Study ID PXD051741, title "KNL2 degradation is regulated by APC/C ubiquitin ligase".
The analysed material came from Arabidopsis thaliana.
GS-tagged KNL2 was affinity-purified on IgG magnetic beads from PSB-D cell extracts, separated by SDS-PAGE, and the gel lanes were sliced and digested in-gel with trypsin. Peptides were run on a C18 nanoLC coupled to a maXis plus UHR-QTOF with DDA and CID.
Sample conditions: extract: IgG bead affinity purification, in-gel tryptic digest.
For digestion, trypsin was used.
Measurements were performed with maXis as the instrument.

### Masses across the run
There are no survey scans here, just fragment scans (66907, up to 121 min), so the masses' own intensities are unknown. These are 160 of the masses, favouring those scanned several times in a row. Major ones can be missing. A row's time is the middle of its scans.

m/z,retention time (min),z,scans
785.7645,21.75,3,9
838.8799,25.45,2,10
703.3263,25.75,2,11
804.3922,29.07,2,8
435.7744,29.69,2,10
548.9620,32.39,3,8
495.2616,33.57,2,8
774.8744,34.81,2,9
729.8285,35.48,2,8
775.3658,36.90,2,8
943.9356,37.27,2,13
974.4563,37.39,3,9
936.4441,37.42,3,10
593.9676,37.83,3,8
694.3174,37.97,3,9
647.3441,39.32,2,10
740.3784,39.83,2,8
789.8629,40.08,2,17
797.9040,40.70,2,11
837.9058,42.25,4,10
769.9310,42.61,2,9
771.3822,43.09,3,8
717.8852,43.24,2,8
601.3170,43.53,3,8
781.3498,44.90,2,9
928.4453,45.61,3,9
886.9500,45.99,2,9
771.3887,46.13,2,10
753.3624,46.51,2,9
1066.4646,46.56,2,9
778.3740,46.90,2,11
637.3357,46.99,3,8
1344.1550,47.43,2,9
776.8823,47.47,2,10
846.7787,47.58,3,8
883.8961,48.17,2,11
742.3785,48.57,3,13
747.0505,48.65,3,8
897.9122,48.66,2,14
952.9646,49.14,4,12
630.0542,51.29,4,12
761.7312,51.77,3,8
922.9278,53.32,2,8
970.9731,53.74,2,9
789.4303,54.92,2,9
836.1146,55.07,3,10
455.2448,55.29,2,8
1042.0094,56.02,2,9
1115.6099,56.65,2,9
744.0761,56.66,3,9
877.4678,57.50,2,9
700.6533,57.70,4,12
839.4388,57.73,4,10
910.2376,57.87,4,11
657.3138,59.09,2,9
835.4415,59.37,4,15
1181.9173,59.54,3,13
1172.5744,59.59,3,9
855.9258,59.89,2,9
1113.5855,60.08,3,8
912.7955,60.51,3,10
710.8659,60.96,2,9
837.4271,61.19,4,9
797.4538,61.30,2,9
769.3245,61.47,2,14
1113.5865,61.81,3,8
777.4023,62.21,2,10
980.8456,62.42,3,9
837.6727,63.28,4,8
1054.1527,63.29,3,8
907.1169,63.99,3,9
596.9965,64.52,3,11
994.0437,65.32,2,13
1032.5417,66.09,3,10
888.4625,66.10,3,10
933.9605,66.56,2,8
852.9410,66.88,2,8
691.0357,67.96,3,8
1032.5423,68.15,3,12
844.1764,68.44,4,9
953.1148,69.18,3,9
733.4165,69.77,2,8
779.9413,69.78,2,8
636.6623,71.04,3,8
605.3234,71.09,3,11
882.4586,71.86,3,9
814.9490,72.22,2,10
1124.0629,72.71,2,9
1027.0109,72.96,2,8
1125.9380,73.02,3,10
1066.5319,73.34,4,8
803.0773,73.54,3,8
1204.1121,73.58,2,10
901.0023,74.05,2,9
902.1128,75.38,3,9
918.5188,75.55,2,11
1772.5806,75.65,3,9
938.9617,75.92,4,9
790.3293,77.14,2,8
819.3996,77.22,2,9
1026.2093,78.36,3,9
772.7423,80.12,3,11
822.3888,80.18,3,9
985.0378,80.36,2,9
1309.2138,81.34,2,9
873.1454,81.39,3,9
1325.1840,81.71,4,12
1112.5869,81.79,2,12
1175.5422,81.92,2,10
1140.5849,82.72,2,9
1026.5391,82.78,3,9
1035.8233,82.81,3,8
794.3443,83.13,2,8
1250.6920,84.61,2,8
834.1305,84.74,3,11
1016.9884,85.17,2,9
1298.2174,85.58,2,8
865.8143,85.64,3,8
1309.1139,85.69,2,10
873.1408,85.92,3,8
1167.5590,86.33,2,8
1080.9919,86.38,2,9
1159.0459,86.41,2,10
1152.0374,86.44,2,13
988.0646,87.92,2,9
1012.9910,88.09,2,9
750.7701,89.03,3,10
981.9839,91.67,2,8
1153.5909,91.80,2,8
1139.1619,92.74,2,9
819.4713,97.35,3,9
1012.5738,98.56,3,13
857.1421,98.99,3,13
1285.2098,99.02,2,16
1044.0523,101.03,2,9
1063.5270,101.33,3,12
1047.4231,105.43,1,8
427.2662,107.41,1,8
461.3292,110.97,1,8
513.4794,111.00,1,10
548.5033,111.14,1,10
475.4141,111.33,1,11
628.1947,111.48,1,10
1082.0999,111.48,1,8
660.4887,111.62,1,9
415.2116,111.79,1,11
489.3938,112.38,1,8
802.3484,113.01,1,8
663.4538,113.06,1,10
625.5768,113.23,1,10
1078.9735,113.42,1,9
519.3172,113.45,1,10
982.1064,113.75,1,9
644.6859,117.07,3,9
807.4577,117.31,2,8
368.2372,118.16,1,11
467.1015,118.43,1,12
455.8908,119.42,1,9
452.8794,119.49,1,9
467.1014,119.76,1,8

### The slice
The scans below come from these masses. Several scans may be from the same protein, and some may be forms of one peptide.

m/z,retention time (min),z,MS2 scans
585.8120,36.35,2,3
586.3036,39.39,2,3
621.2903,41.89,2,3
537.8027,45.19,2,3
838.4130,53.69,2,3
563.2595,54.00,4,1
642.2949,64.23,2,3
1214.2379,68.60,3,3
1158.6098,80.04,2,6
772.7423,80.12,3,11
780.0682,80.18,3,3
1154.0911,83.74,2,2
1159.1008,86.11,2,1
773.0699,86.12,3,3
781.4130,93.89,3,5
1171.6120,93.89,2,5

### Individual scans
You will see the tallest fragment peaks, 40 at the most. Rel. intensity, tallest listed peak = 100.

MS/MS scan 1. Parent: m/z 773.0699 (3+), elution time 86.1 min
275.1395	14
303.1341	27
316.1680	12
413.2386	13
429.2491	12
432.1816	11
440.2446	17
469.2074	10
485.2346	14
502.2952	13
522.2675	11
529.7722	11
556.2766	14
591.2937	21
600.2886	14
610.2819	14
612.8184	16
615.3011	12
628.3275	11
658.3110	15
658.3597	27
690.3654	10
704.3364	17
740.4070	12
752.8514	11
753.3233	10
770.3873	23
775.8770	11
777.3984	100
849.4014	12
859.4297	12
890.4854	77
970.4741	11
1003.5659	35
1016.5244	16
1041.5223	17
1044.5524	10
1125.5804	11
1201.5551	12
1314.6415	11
Fragment ions:
ion	m/z
y(5)	591.2937
y(6)	690.3654
y(7)	777.3984
y(8)	890.4854
y(9)	1003.5659
y(9)²⁺	502.2952
b(4)	413.2386
b(10)	970.4741
b(11)	1041.5223
b(12)	1201.5551
b(13)	1314.6415
First choice: IN(deam)AINAATEAAC(cam)LILSVDETVK
Match confidence: favoured
Not ruled out: INAIN(deam)AATEAAC(cam)LILSVDETVK [outside chance]
These differ only in where the modification sits.

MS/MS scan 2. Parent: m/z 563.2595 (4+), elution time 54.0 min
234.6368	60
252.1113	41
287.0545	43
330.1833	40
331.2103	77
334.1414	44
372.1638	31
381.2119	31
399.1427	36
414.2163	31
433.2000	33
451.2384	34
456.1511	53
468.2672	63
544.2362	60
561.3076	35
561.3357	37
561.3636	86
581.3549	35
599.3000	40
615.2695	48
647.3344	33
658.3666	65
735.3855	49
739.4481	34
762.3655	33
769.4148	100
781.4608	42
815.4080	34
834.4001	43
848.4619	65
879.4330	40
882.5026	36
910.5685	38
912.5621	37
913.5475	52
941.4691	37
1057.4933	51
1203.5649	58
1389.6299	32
Fragment ions:
ion	m/z
y(3)	331.2103
y(4)	468.2672
y(4)²⁺	234.6368
y(5)	581.3549
y(7)	769.4148
y(9)	941.4691
y(11)	1203.5649
y(12)	1389.6299
b(3)	334.1414
b(4)	433.2000
y(4)-NH3	451.2384
First choice: FDAVAGYHWFDGDGMIHGVR
Match confidence: probable

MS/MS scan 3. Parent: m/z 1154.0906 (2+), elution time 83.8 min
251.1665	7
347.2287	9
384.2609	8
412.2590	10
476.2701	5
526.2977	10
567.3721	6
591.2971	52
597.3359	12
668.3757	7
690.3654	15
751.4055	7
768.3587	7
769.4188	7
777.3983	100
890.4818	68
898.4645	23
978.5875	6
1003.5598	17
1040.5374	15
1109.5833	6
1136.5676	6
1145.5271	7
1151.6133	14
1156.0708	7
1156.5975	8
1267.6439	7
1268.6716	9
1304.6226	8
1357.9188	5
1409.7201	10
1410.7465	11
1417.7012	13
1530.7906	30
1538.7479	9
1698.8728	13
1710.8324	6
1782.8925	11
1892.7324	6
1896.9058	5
Fragment ions:
ion	m/z
y(3)	347.2287
y(4)	476.2701
y(5)	591.2971
y(6)	690.3654
y(7)	777.3983
y(8)	890.4818
y(9)	1003.5598
y(11)	1267.6439
y(13)	1409.7201
y(14)	1538.7479
y(16)	1710.8324
b(4)	412.2590
b(5)	526.2977
b(6)	597.3359
b(7)	668.3757
b(8)	769.4188
b(9)	898.4645
b(11)	1040.5374
b(13)	1304.6226
b(14)	1417.7012
b(15)	1530.7906
b(8)-H2O	751.4055
b(17)-H2O	1698.8728
a(4)	384.2609
First choice: INAINAATEAAC(triox)LILSVDETVK
Match confidence: probable

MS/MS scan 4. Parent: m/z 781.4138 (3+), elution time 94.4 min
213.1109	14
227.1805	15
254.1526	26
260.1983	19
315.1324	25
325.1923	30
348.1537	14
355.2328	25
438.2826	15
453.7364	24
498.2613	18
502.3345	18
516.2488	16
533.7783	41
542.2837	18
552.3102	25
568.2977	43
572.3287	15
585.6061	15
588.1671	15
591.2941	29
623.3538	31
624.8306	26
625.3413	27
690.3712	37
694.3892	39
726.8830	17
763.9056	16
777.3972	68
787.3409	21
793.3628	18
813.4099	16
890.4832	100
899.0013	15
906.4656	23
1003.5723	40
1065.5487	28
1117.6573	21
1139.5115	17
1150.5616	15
Fragment ions:
ion	m/z
y(5)	591.2941
y(6)	690.3712
y(7)	777.3972
y(8)	890.4832
y(9)	1003.5723
b(2)	254.1526
b(3)	325.1923
b(5)	552.3102
b(6)	623.3538
b(7)	694.3892
b(9)-H2O	906.4656
First choice: (+26)-INAINAATEAAC(cam)LILSVDETVK
Match confidence: outside chance

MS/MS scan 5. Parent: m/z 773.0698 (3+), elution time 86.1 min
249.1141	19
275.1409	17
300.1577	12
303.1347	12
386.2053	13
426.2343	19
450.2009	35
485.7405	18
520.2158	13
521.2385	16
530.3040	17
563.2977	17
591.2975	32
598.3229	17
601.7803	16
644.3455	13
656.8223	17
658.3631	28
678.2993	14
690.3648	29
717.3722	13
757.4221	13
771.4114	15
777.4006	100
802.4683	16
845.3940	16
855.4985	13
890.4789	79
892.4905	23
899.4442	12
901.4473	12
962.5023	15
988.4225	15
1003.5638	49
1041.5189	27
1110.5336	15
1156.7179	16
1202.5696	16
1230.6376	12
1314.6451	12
Relative to scan 3, the neutral mass is about 10.02 Da heavier. The peaks in common include scan 3's y(5), y(6), y(7), y(8) and y(9). Moved by the same mass: scan 3's b(13) to 1314.6451.
Fragment ions:
ion	m/z
y(5)	591.2975
y(6)	690.3648
y(7)	777.4006
y(8)	890.4789
y(9)	1003.5638
b(3)	300.1577
b(6)	598.3229
b(9)	899.4442
b(11)	1041.5189
b(13)	1314.6451
First choice: IN(deam)AINAATEAAC(cam)LILSVDETVK
Match confidence: probable

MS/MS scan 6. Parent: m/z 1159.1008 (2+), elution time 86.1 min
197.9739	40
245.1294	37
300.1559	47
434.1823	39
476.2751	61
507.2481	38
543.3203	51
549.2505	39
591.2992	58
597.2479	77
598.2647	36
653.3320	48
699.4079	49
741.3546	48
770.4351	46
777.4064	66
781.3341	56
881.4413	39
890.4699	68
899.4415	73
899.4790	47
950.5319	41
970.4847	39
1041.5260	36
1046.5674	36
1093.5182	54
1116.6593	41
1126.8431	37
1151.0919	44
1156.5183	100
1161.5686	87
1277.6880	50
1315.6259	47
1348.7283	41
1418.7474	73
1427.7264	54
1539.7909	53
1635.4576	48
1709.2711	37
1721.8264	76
The same neutral mass as scan 5, in a different charge state and at about the same time. Recurring here: that scan's b(3), b(9), b(11), y(5), y(7) and y(8).
Fragment ions:
ion	m/z
y(4)	476.2751
y(5)	591.2992
y(7)	777.4064
y(8)	890.4699
y(10)	1116.6593
y(13)	1418.7474
b(3)	300.1559
b(9)	899.4415
b(10)	970.4847
b(11)	1041.5260
b(14)	1427.7264
b(9)-H2O	881.4413
First choice: IN(deam)AINAATEAAC(cam)LILSVDETVK
Match confidence: probable

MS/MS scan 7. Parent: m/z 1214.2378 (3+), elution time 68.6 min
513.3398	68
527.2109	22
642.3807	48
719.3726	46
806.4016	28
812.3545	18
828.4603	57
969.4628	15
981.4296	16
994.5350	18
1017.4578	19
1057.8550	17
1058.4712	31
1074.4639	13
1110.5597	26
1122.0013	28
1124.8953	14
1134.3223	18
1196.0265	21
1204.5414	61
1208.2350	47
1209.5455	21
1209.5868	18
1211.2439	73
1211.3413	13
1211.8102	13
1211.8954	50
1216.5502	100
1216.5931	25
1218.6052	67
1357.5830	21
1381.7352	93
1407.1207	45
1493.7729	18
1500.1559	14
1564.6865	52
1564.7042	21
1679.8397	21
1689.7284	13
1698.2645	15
Fragment ions:
ion	m/z
y(5)	513.3398
y(6)	642.3807
y(7)	828.4603
y(13)	1493.7729
y(15)	1679.8397
b(20)²⁺	981.4296
b(22)²⁺	1074.4639
b(27)²⁺	1357.5830
b(28)²⁺	1407.1207
b(29)²⁺	1500.1559
b(30)²⁺	1564.6865
b(33)²⁺	1698.2645
y(23)-NH3²⁺	1216.5931
precursor-H2O³⁺	1208.2350
First choice: HAM(ox)QSGEGASYGVDINTGGIADSFANFVWEPAVVK
Match confidence: uncertain

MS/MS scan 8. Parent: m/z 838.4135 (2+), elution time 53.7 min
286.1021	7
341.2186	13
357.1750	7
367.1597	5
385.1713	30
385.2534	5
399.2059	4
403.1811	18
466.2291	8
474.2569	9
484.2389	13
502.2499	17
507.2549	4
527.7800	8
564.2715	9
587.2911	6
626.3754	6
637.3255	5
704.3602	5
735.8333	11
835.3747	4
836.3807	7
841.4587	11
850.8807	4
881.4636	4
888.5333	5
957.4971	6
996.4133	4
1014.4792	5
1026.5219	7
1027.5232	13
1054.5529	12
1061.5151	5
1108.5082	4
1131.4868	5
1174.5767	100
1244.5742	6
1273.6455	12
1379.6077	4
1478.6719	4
Fragment ions:
ion	m/z
y(12)	1174.5767
y(13)	1273.6455
y(13)²⁺	637.3255
b(4)	403.1811
b(5)	502.2499
b(3)-H2O	286.1021
b(4)-H2O	385.1713
b(5)-H2O	484.2389
a(5)	474.2569
internal GAID	357.1750
First choice: N(deam)STVVPGGGAIDMEISK
Match confidence: uncertain

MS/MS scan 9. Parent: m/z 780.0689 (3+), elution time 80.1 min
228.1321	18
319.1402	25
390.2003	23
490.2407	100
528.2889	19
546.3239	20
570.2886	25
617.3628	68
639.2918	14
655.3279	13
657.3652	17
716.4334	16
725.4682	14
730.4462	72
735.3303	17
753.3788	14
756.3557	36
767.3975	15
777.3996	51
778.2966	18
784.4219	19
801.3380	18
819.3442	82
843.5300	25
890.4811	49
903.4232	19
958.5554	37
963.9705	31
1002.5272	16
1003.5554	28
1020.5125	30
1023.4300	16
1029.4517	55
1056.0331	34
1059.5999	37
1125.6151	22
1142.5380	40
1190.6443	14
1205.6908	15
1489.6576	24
Fragment ions:
ion	m/z
y(7)	777.3996
y(8)	890.4811
y(9)	1003.5554
y(18)²⁺	963.9705
y(19)²⁺	1020.5125
y(20)²⁺	1056.0331
b(2)	228.1321
b(9)-NH3	903.4232
First choice: INAINAATEAAC(cam)LILSVDETVK, carrying a sodium ion in place of a proton (+21.982 Da) at an undetermined site
Match confidence: uncertain

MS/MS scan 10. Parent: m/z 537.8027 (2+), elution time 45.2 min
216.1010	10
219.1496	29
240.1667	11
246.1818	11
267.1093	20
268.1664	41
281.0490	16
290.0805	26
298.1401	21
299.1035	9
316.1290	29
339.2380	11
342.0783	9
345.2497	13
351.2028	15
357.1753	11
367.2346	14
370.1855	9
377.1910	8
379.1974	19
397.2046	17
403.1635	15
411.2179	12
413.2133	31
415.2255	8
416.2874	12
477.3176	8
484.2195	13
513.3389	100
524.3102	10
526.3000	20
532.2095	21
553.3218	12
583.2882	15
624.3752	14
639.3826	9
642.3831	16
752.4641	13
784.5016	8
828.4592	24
Fragment ions:
ion	m/z
y(2)	246.1818
y(3)	345.2497
y(4)	416.2874
y(5)	513.3389
y(6)	642.3831
y(7)	828.4592
y(6)-H2O	624.3752
a(2)	219.1496
internal PAV	268.1664
internal EPA	298.1401
internal PAVV	367.2346
internal WEPA	484.2195
First choice: FVWEPAVVK
Match confidence: secure

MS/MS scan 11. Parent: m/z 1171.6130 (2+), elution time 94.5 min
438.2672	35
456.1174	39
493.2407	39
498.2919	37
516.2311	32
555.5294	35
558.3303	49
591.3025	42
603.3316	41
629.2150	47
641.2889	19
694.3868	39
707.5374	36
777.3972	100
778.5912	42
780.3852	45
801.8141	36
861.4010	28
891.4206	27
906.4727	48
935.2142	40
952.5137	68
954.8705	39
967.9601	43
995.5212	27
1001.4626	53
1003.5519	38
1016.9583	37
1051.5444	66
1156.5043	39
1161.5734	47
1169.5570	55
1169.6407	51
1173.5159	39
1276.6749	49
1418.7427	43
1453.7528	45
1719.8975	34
Fragment ions:
ion	m/z
y(5)	591.3025
y(7)	777.3972
y(9)	1003.5519
y(11)	1276.6749
y(13)	1418.7427
y(16)	1719.8975
b(4)	438.2672
b(7)	694.3868
b(10)	995.5212
b(9)-H2O	906.4727
First choice: (+26)-INAINAATEAAC(cam)LILSVDETVK
Match confidence: outside chance

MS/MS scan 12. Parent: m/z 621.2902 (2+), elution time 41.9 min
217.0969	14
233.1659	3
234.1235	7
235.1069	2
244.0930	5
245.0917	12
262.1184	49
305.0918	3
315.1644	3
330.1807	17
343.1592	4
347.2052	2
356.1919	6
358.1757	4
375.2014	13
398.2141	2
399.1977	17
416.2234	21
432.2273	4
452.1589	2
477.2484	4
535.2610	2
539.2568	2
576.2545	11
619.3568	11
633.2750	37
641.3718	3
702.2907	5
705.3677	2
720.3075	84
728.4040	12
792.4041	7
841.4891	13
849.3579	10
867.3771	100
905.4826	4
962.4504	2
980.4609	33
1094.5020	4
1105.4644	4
Fragment ions:
ion	m/z
y(4)	416.2234
y(5)	576.2545
y(6)	633.2750
y(7)	720.3075
y(8)	867.3771
y(9)	980.4609
y(10)	1094.5020
b(2)	262.1184
b(3)	375.2014
y(4)-H2O	398.2141
y(4)-NH3	399.1977
y(7)-H2O	702.2907
y(8)-H2O	849.3579
y(9)-H2O	962.4504
b(2)-NH3	245.0917
b(3)-NH3	358.1757
a(2)	234.1235
a(3)	347.2052
internal FS-H2O	217.0969
internal FS	235.1069
internal SGC(cam)	305.0918
internal FSGC(cam)	452.1589
First choice: FNIFSGC(cam)PSGR
Match confidence: secure

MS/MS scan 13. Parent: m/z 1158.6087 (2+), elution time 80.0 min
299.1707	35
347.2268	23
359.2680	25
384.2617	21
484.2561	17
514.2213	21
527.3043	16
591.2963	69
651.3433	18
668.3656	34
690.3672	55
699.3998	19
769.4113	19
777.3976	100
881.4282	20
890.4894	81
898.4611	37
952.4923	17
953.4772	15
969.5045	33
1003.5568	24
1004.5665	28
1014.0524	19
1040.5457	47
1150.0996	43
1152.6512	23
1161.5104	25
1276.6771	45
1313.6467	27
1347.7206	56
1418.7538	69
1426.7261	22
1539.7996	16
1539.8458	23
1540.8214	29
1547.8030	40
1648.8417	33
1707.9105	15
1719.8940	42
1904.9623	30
Compared with scan 6, this peptide measures about 0.98 Da lighter. Recurring here: scan 6's y(5), y(7), y(8) and y(13). Moved by the same mass: scan 6's b(3) to 299.1707, b(9) to 898.4611, b(10) to 969.5045, b(11) to 1040.5457, b(14) to 1426.7261.
Fragment ions:
ion	m/z
y(3)	347.2268
y(5)	591.2963
y(6)	690.3672
y(7)	777.3976
y(8)	890.4894
y(9)	1003.5568
y(11)	1276.6771
y(12)	1347.7206
y(13)	1418.7538
y(14)	1547.8030
y(15)	1648.8417
y(16)	1719.8940
y(18)	1904.9623
b(3)	299.1707
b(7)	668.3656
b(8)	769.4113
b(9)	898.4611
b(10)	969.5045
b(11)	1040.5457
b(13)	1313.6467
b(14)	1426.7261
b(15)	1539.7996
b(7)-NH3	651.3433
b(9)-NH3	881.4282
b(10)-NH3	952.4923
b(17)-H2O	1707.9105
precursor-NH3²⁺	1150.0996
y(9) 13C	1004.5665
First choice: INAINAATEAAC(cam)LILSVDETVK
Match confidence: secure

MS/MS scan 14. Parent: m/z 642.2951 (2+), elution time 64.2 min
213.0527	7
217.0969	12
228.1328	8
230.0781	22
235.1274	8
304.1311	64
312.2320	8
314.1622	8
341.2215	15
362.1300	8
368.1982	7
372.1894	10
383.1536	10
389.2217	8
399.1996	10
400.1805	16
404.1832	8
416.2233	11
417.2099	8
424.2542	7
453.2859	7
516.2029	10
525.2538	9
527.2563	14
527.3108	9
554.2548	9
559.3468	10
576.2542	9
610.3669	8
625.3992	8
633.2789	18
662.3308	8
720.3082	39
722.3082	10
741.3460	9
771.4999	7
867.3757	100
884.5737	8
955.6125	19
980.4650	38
Compared with scan 12, this peptide measures about 42.01 Da heavier. Recurring here: that scan's y(4), y(5), y(6), y(7), y(8) and y(9). Moved by the same mass: scan 12's b(2) to 304.1311, b(3) to 417.2099.
Fragment ions:
ion	m/z
y(4)	416.2233
y(5)	576.2542
y(6)	633.2789
y(7)	720.3082
y(8)	867.3757
y(9)	980.4650
b(2)	304.1311
b(3)	417.2099
b(3)-H2O	399.1996
b(3)-NH3	400.1805
a(3)	389.2217
internal NI	228.1328
First choice: (ac)-FNIFSGC(cam)PSGR
Match confidence: favoured

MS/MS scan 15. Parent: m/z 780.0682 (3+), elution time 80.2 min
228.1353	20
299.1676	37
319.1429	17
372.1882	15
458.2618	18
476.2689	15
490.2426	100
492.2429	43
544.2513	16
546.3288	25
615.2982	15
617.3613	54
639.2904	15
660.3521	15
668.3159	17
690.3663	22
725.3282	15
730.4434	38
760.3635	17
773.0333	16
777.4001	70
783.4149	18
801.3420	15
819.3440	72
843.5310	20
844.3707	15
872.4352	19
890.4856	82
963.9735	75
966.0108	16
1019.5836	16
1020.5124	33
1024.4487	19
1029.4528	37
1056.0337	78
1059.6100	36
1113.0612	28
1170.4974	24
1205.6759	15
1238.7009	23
Fragment ions:
ion	m/z
y(4)	476.2689
y(6)	690.3663
y(7)	777.4001
y(8)	890.4856
y(18)²⁺	963.9735
y(19)²⁺	1020.5124
y(20)²⁺	1056.0337
y(21)²⁺	1113.0612
b(2)	228.1353
b(3)	299.1676
y(4)-H2O	458.2618
y(7)-NH3	760.3635
First choice: INAINAATEAAC(cam)LILSVDETVK and a sodium ion in place of a proton (+21.982 Da), position not fixed by the fragments
Match confidence: uncertain

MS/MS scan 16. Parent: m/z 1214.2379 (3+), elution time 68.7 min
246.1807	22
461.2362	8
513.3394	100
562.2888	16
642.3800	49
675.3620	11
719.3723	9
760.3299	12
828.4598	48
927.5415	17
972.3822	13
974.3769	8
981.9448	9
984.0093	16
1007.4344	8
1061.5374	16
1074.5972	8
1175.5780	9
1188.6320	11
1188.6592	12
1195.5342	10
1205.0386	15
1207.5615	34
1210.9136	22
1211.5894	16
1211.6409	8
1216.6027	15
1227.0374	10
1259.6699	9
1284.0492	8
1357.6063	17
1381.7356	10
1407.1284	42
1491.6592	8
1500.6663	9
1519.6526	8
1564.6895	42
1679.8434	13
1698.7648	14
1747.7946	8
Relative to scan 10, the neutral mass is about 2566.10 Da heavier. Recurring here: that scan's y(2), y(5), y(6) and y(7).
Fragment ions:
ion	m/z
y(2)	246.1807
y(5)	513.3394
y(6)	642.3800
y(7)	828.4598
y(8)	927.5415
y(9)	1074.5972
y(10)	1188.6320
y(11)	1259.6699
y(15)	1679.8434
y(20)²⁺	1061.5374
y(22)²⁺	1175.5780
b(10)	972.3822
b(15)	1519.6526
b(15)²⁺	760.3299
b(25)²⁺	1227.0374
b(26)²⁺	1284.0492
b(27)²⁺	1357.6063
b(28)²⁺	1407.1284
b(30)²⁺	1564.6895
b(34)²⁺	1747.7946
y(23)-NH3²⁺	1216.6027
b(29)-NH3²⁺	1491.6592
First choice: HAM(ox)QSGEGASYGVDINTGGIADSFANFVWEPAVVK
Match confidence: probable

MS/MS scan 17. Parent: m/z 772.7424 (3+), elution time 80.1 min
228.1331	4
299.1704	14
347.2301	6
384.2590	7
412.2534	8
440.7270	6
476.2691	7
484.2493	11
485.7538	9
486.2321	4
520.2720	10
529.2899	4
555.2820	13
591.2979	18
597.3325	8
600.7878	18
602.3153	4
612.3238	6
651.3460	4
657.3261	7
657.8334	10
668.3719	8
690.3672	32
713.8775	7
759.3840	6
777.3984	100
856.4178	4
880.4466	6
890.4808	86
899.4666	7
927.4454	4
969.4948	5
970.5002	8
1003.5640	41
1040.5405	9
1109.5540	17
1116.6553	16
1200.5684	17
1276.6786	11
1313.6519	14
Same neutral mass as scan 13, in a different charge state and at about the same time. Shared peaks include that scan's b(13), y(3), y(5), y(6), y(7), y(8), y(9) and y(11).
Fragment ions:
ion	m/z
y(3)	347.2301
y(4)	476.2691
y(5)	591.2979
y(6)	690.3672
y(7)	777.3984
y(8)	890.4808
y(9)	1003.5640
y(10)	1116.6553
y(11)	1276.6786
b(2)	228.1331
b(3)	299.1704
b(4)	412.2534
b(6)	597.3325
b(7)	668.3719
b(10)	969.4948
b(11)	1040.5405
b(12)	1200.5684
b(13)	1313.6519
y(7)-H2O	759.3840
b(7)-NH3	651.3460
b(9)-H2O	880.4466
a(4)	384.2590
First choice: INAINAATEAAC(cam)LILSVDETVK
Match confidence: secure

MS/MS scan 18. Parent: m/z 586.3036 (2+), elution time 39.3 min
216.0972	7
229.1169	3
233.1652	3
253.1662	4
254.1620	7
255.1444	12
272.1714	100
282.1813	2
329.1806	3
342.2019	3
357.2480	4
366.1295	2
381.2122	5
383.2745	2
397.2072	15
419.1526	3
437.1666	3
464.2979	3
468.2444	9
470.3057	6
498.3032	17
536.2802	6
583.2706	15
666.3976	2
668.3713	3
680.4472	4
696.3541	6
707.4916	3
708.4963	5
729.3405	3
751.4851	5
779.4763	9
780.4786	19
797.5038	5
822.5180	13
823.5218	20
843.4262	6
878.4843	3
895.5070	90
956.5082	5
Fragment ions:
ion	m/z
y(3)	381.2122
y(4)	468.2444
y(5)	583.2706
y(6)	696.3541
y(7)	843.4262
y(8)	956.5082
b(2)	216.0972
b(3)	329.1806
First choice: SQLFIN(deam)SYAK
Match confidence: probable

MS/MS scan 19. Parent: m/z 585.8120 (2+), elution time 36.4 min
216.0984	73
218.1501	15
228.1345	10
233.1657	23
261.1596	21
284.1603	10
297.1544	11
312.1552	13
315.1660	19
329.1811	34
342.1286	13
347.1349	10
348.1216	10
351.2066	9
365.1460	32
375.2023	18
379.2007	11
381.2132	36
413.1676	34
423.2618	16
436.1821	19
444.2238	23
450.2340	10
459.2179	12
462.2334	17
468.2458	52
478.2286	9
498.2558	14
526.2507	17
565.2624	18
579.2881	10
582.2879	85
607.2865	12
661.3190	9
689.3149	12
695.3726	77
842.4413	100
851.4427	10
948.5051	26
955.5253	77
Relative to scan 18, this peptide measures about 0.98 Da lighter. The peaks in common include that scan's b(2), b(3), y(3) and y(4). Moved by the same mass: scan 18's y(5) to 582.2879, y(6) to 695.3726, y(7) to 842.4413, y(8) to 955.5253.
Fragment ions:
ion	m/z
y(2)	218.1501
y(3)	381.2132
y(4)	468.2458
y(5)	582.2879
y(6)	695.3726
y(7)	842.4413
y(8)	955.5253
b(2)	216.0984
b(3)	329.1811
y(4)-H2O	450.2340
y(5)-NH3	565.2624
b(3)-NH3	312.1552
internal IN	228.1345
internal LF-CO	233.1657
internal LF	261.1596
internal INS-H2O	297.1544
internal INS	315.1660
internal NSY-H2O	347.1349
internal NSY	365.1460
internal FIN	375.2023
internal NSYA	436.1821
internal FINS	462.2334
internal INSY	478.2286
First choice: SQLFINSYAK
Match confidence: secure

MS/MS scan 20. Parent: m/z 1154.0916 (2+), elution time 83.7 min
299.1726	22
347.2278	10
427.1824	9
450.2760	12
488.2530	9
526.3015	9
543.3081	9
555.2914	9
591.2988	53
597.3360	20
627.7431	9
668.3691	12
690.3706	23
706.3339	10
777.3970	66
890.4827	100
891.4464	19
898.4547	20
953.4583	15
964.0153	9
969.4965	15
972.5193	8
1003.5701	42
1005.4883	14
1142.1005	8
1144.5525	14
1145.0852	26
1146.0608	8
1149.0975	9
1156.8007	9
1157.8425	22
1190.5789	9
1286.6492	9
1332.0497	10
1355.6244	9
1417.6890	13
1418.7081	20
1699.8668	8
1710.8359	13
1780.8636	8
Same precursor as scan 3 and at about the same time. Recurring here: that scan's b(14), y(3), y(5), y(6), y(7), y(8), y(9) and y(16).
Fragment ions:
ion	m/z
y(3)	347.2278
y(5)	591.2988
y(6)	690.3706
y(7)	777.3970
y(8)	890.4827
y(9)	1003.5701
y(16)	1710.8359
y(17)²⁺	891.4464
b(3)	299.1726
b(5)	526.3015
b(6)	597.3360
b(7)	668.3691
b(9)	898.4547
b(10)	969.4965
b(14)	1417.6890
b(17)-NH3	1699.8668
precursor-H2O²⁺	1145.0852
First choice: INAINAATEAAC(triox)LILSVDETVK
Match confidence: probable

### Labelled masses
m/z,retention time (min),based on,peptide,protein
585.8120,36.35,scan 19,SQLFINSYAK,CCT7
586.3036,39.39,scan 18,SQLFIN(deam)SYAK,CCT7
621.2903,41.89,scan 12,FNIFSGC(cam)PSGR,CCT7
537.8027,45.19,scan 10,FVWEPAVVK,CCT7
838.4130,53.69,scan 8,N(deam)STVVPGGGAIDMEISK (uncertain),"CCT7, if the peptide is right"
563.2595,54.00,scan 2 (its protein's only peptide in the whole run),FDAVAGYHWFDGDGMIHGVR,CCD1 (rests on one peptide)
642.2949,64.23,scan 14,(ac)-FNIFSGC(cam)PSGR (uncertain),"CCT7, if the peptide is right"
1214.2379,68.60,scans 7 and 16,HAM(ox)QSGEGASYGVDINTGGIADSFANFVWEPAVVK,CCT7
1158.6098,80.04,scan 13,INAINAATEAAC(cam)LILSVDETVK,CCT7
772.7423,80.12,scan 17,INAINAATEAAC(cam)LILSVDETVK,CCT7
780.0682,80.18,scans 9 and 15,INAINAATEAAC(cam)LILSVDETVK + a sodium ion in place of a proton (+21.982 Da) (site open) (only a guess),"CCT7, if the peptide is right"
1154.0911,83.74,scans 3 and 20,INAINAATEAAC(triox)LILSVDETVK,CCT7
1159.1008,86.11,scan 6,IN(deam)AINAATEAAC(cam)LILSVDETVK,CCT7
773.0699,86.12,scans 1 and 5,IN(deam)AINAATEAAC(cam)LILSVDETVK,CCT7
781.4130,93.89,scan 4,(+26)-INAINAATEAAC(cam)LILSVDETVK (only a guess),"CCT7, if the peptide is right"
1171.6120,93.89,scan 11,(+26)-INAINAATEAAC(cam)LILSVDETVK (only a guess),"CCT7, if the peptide is right"

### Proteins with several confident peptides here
- Scans 1, 3, 5, 6, 10, 12, 13, 16, 17, 18, 19 and 20: 5 peptides of T-complex protein 1 subunit eta (CCT7, Q9SF16). These scans cover residues 361-371, 434-443 and 471-527 of its 557 residues. Scans 4, 7, 8, 9, 11, 14 and 15 may belong here too.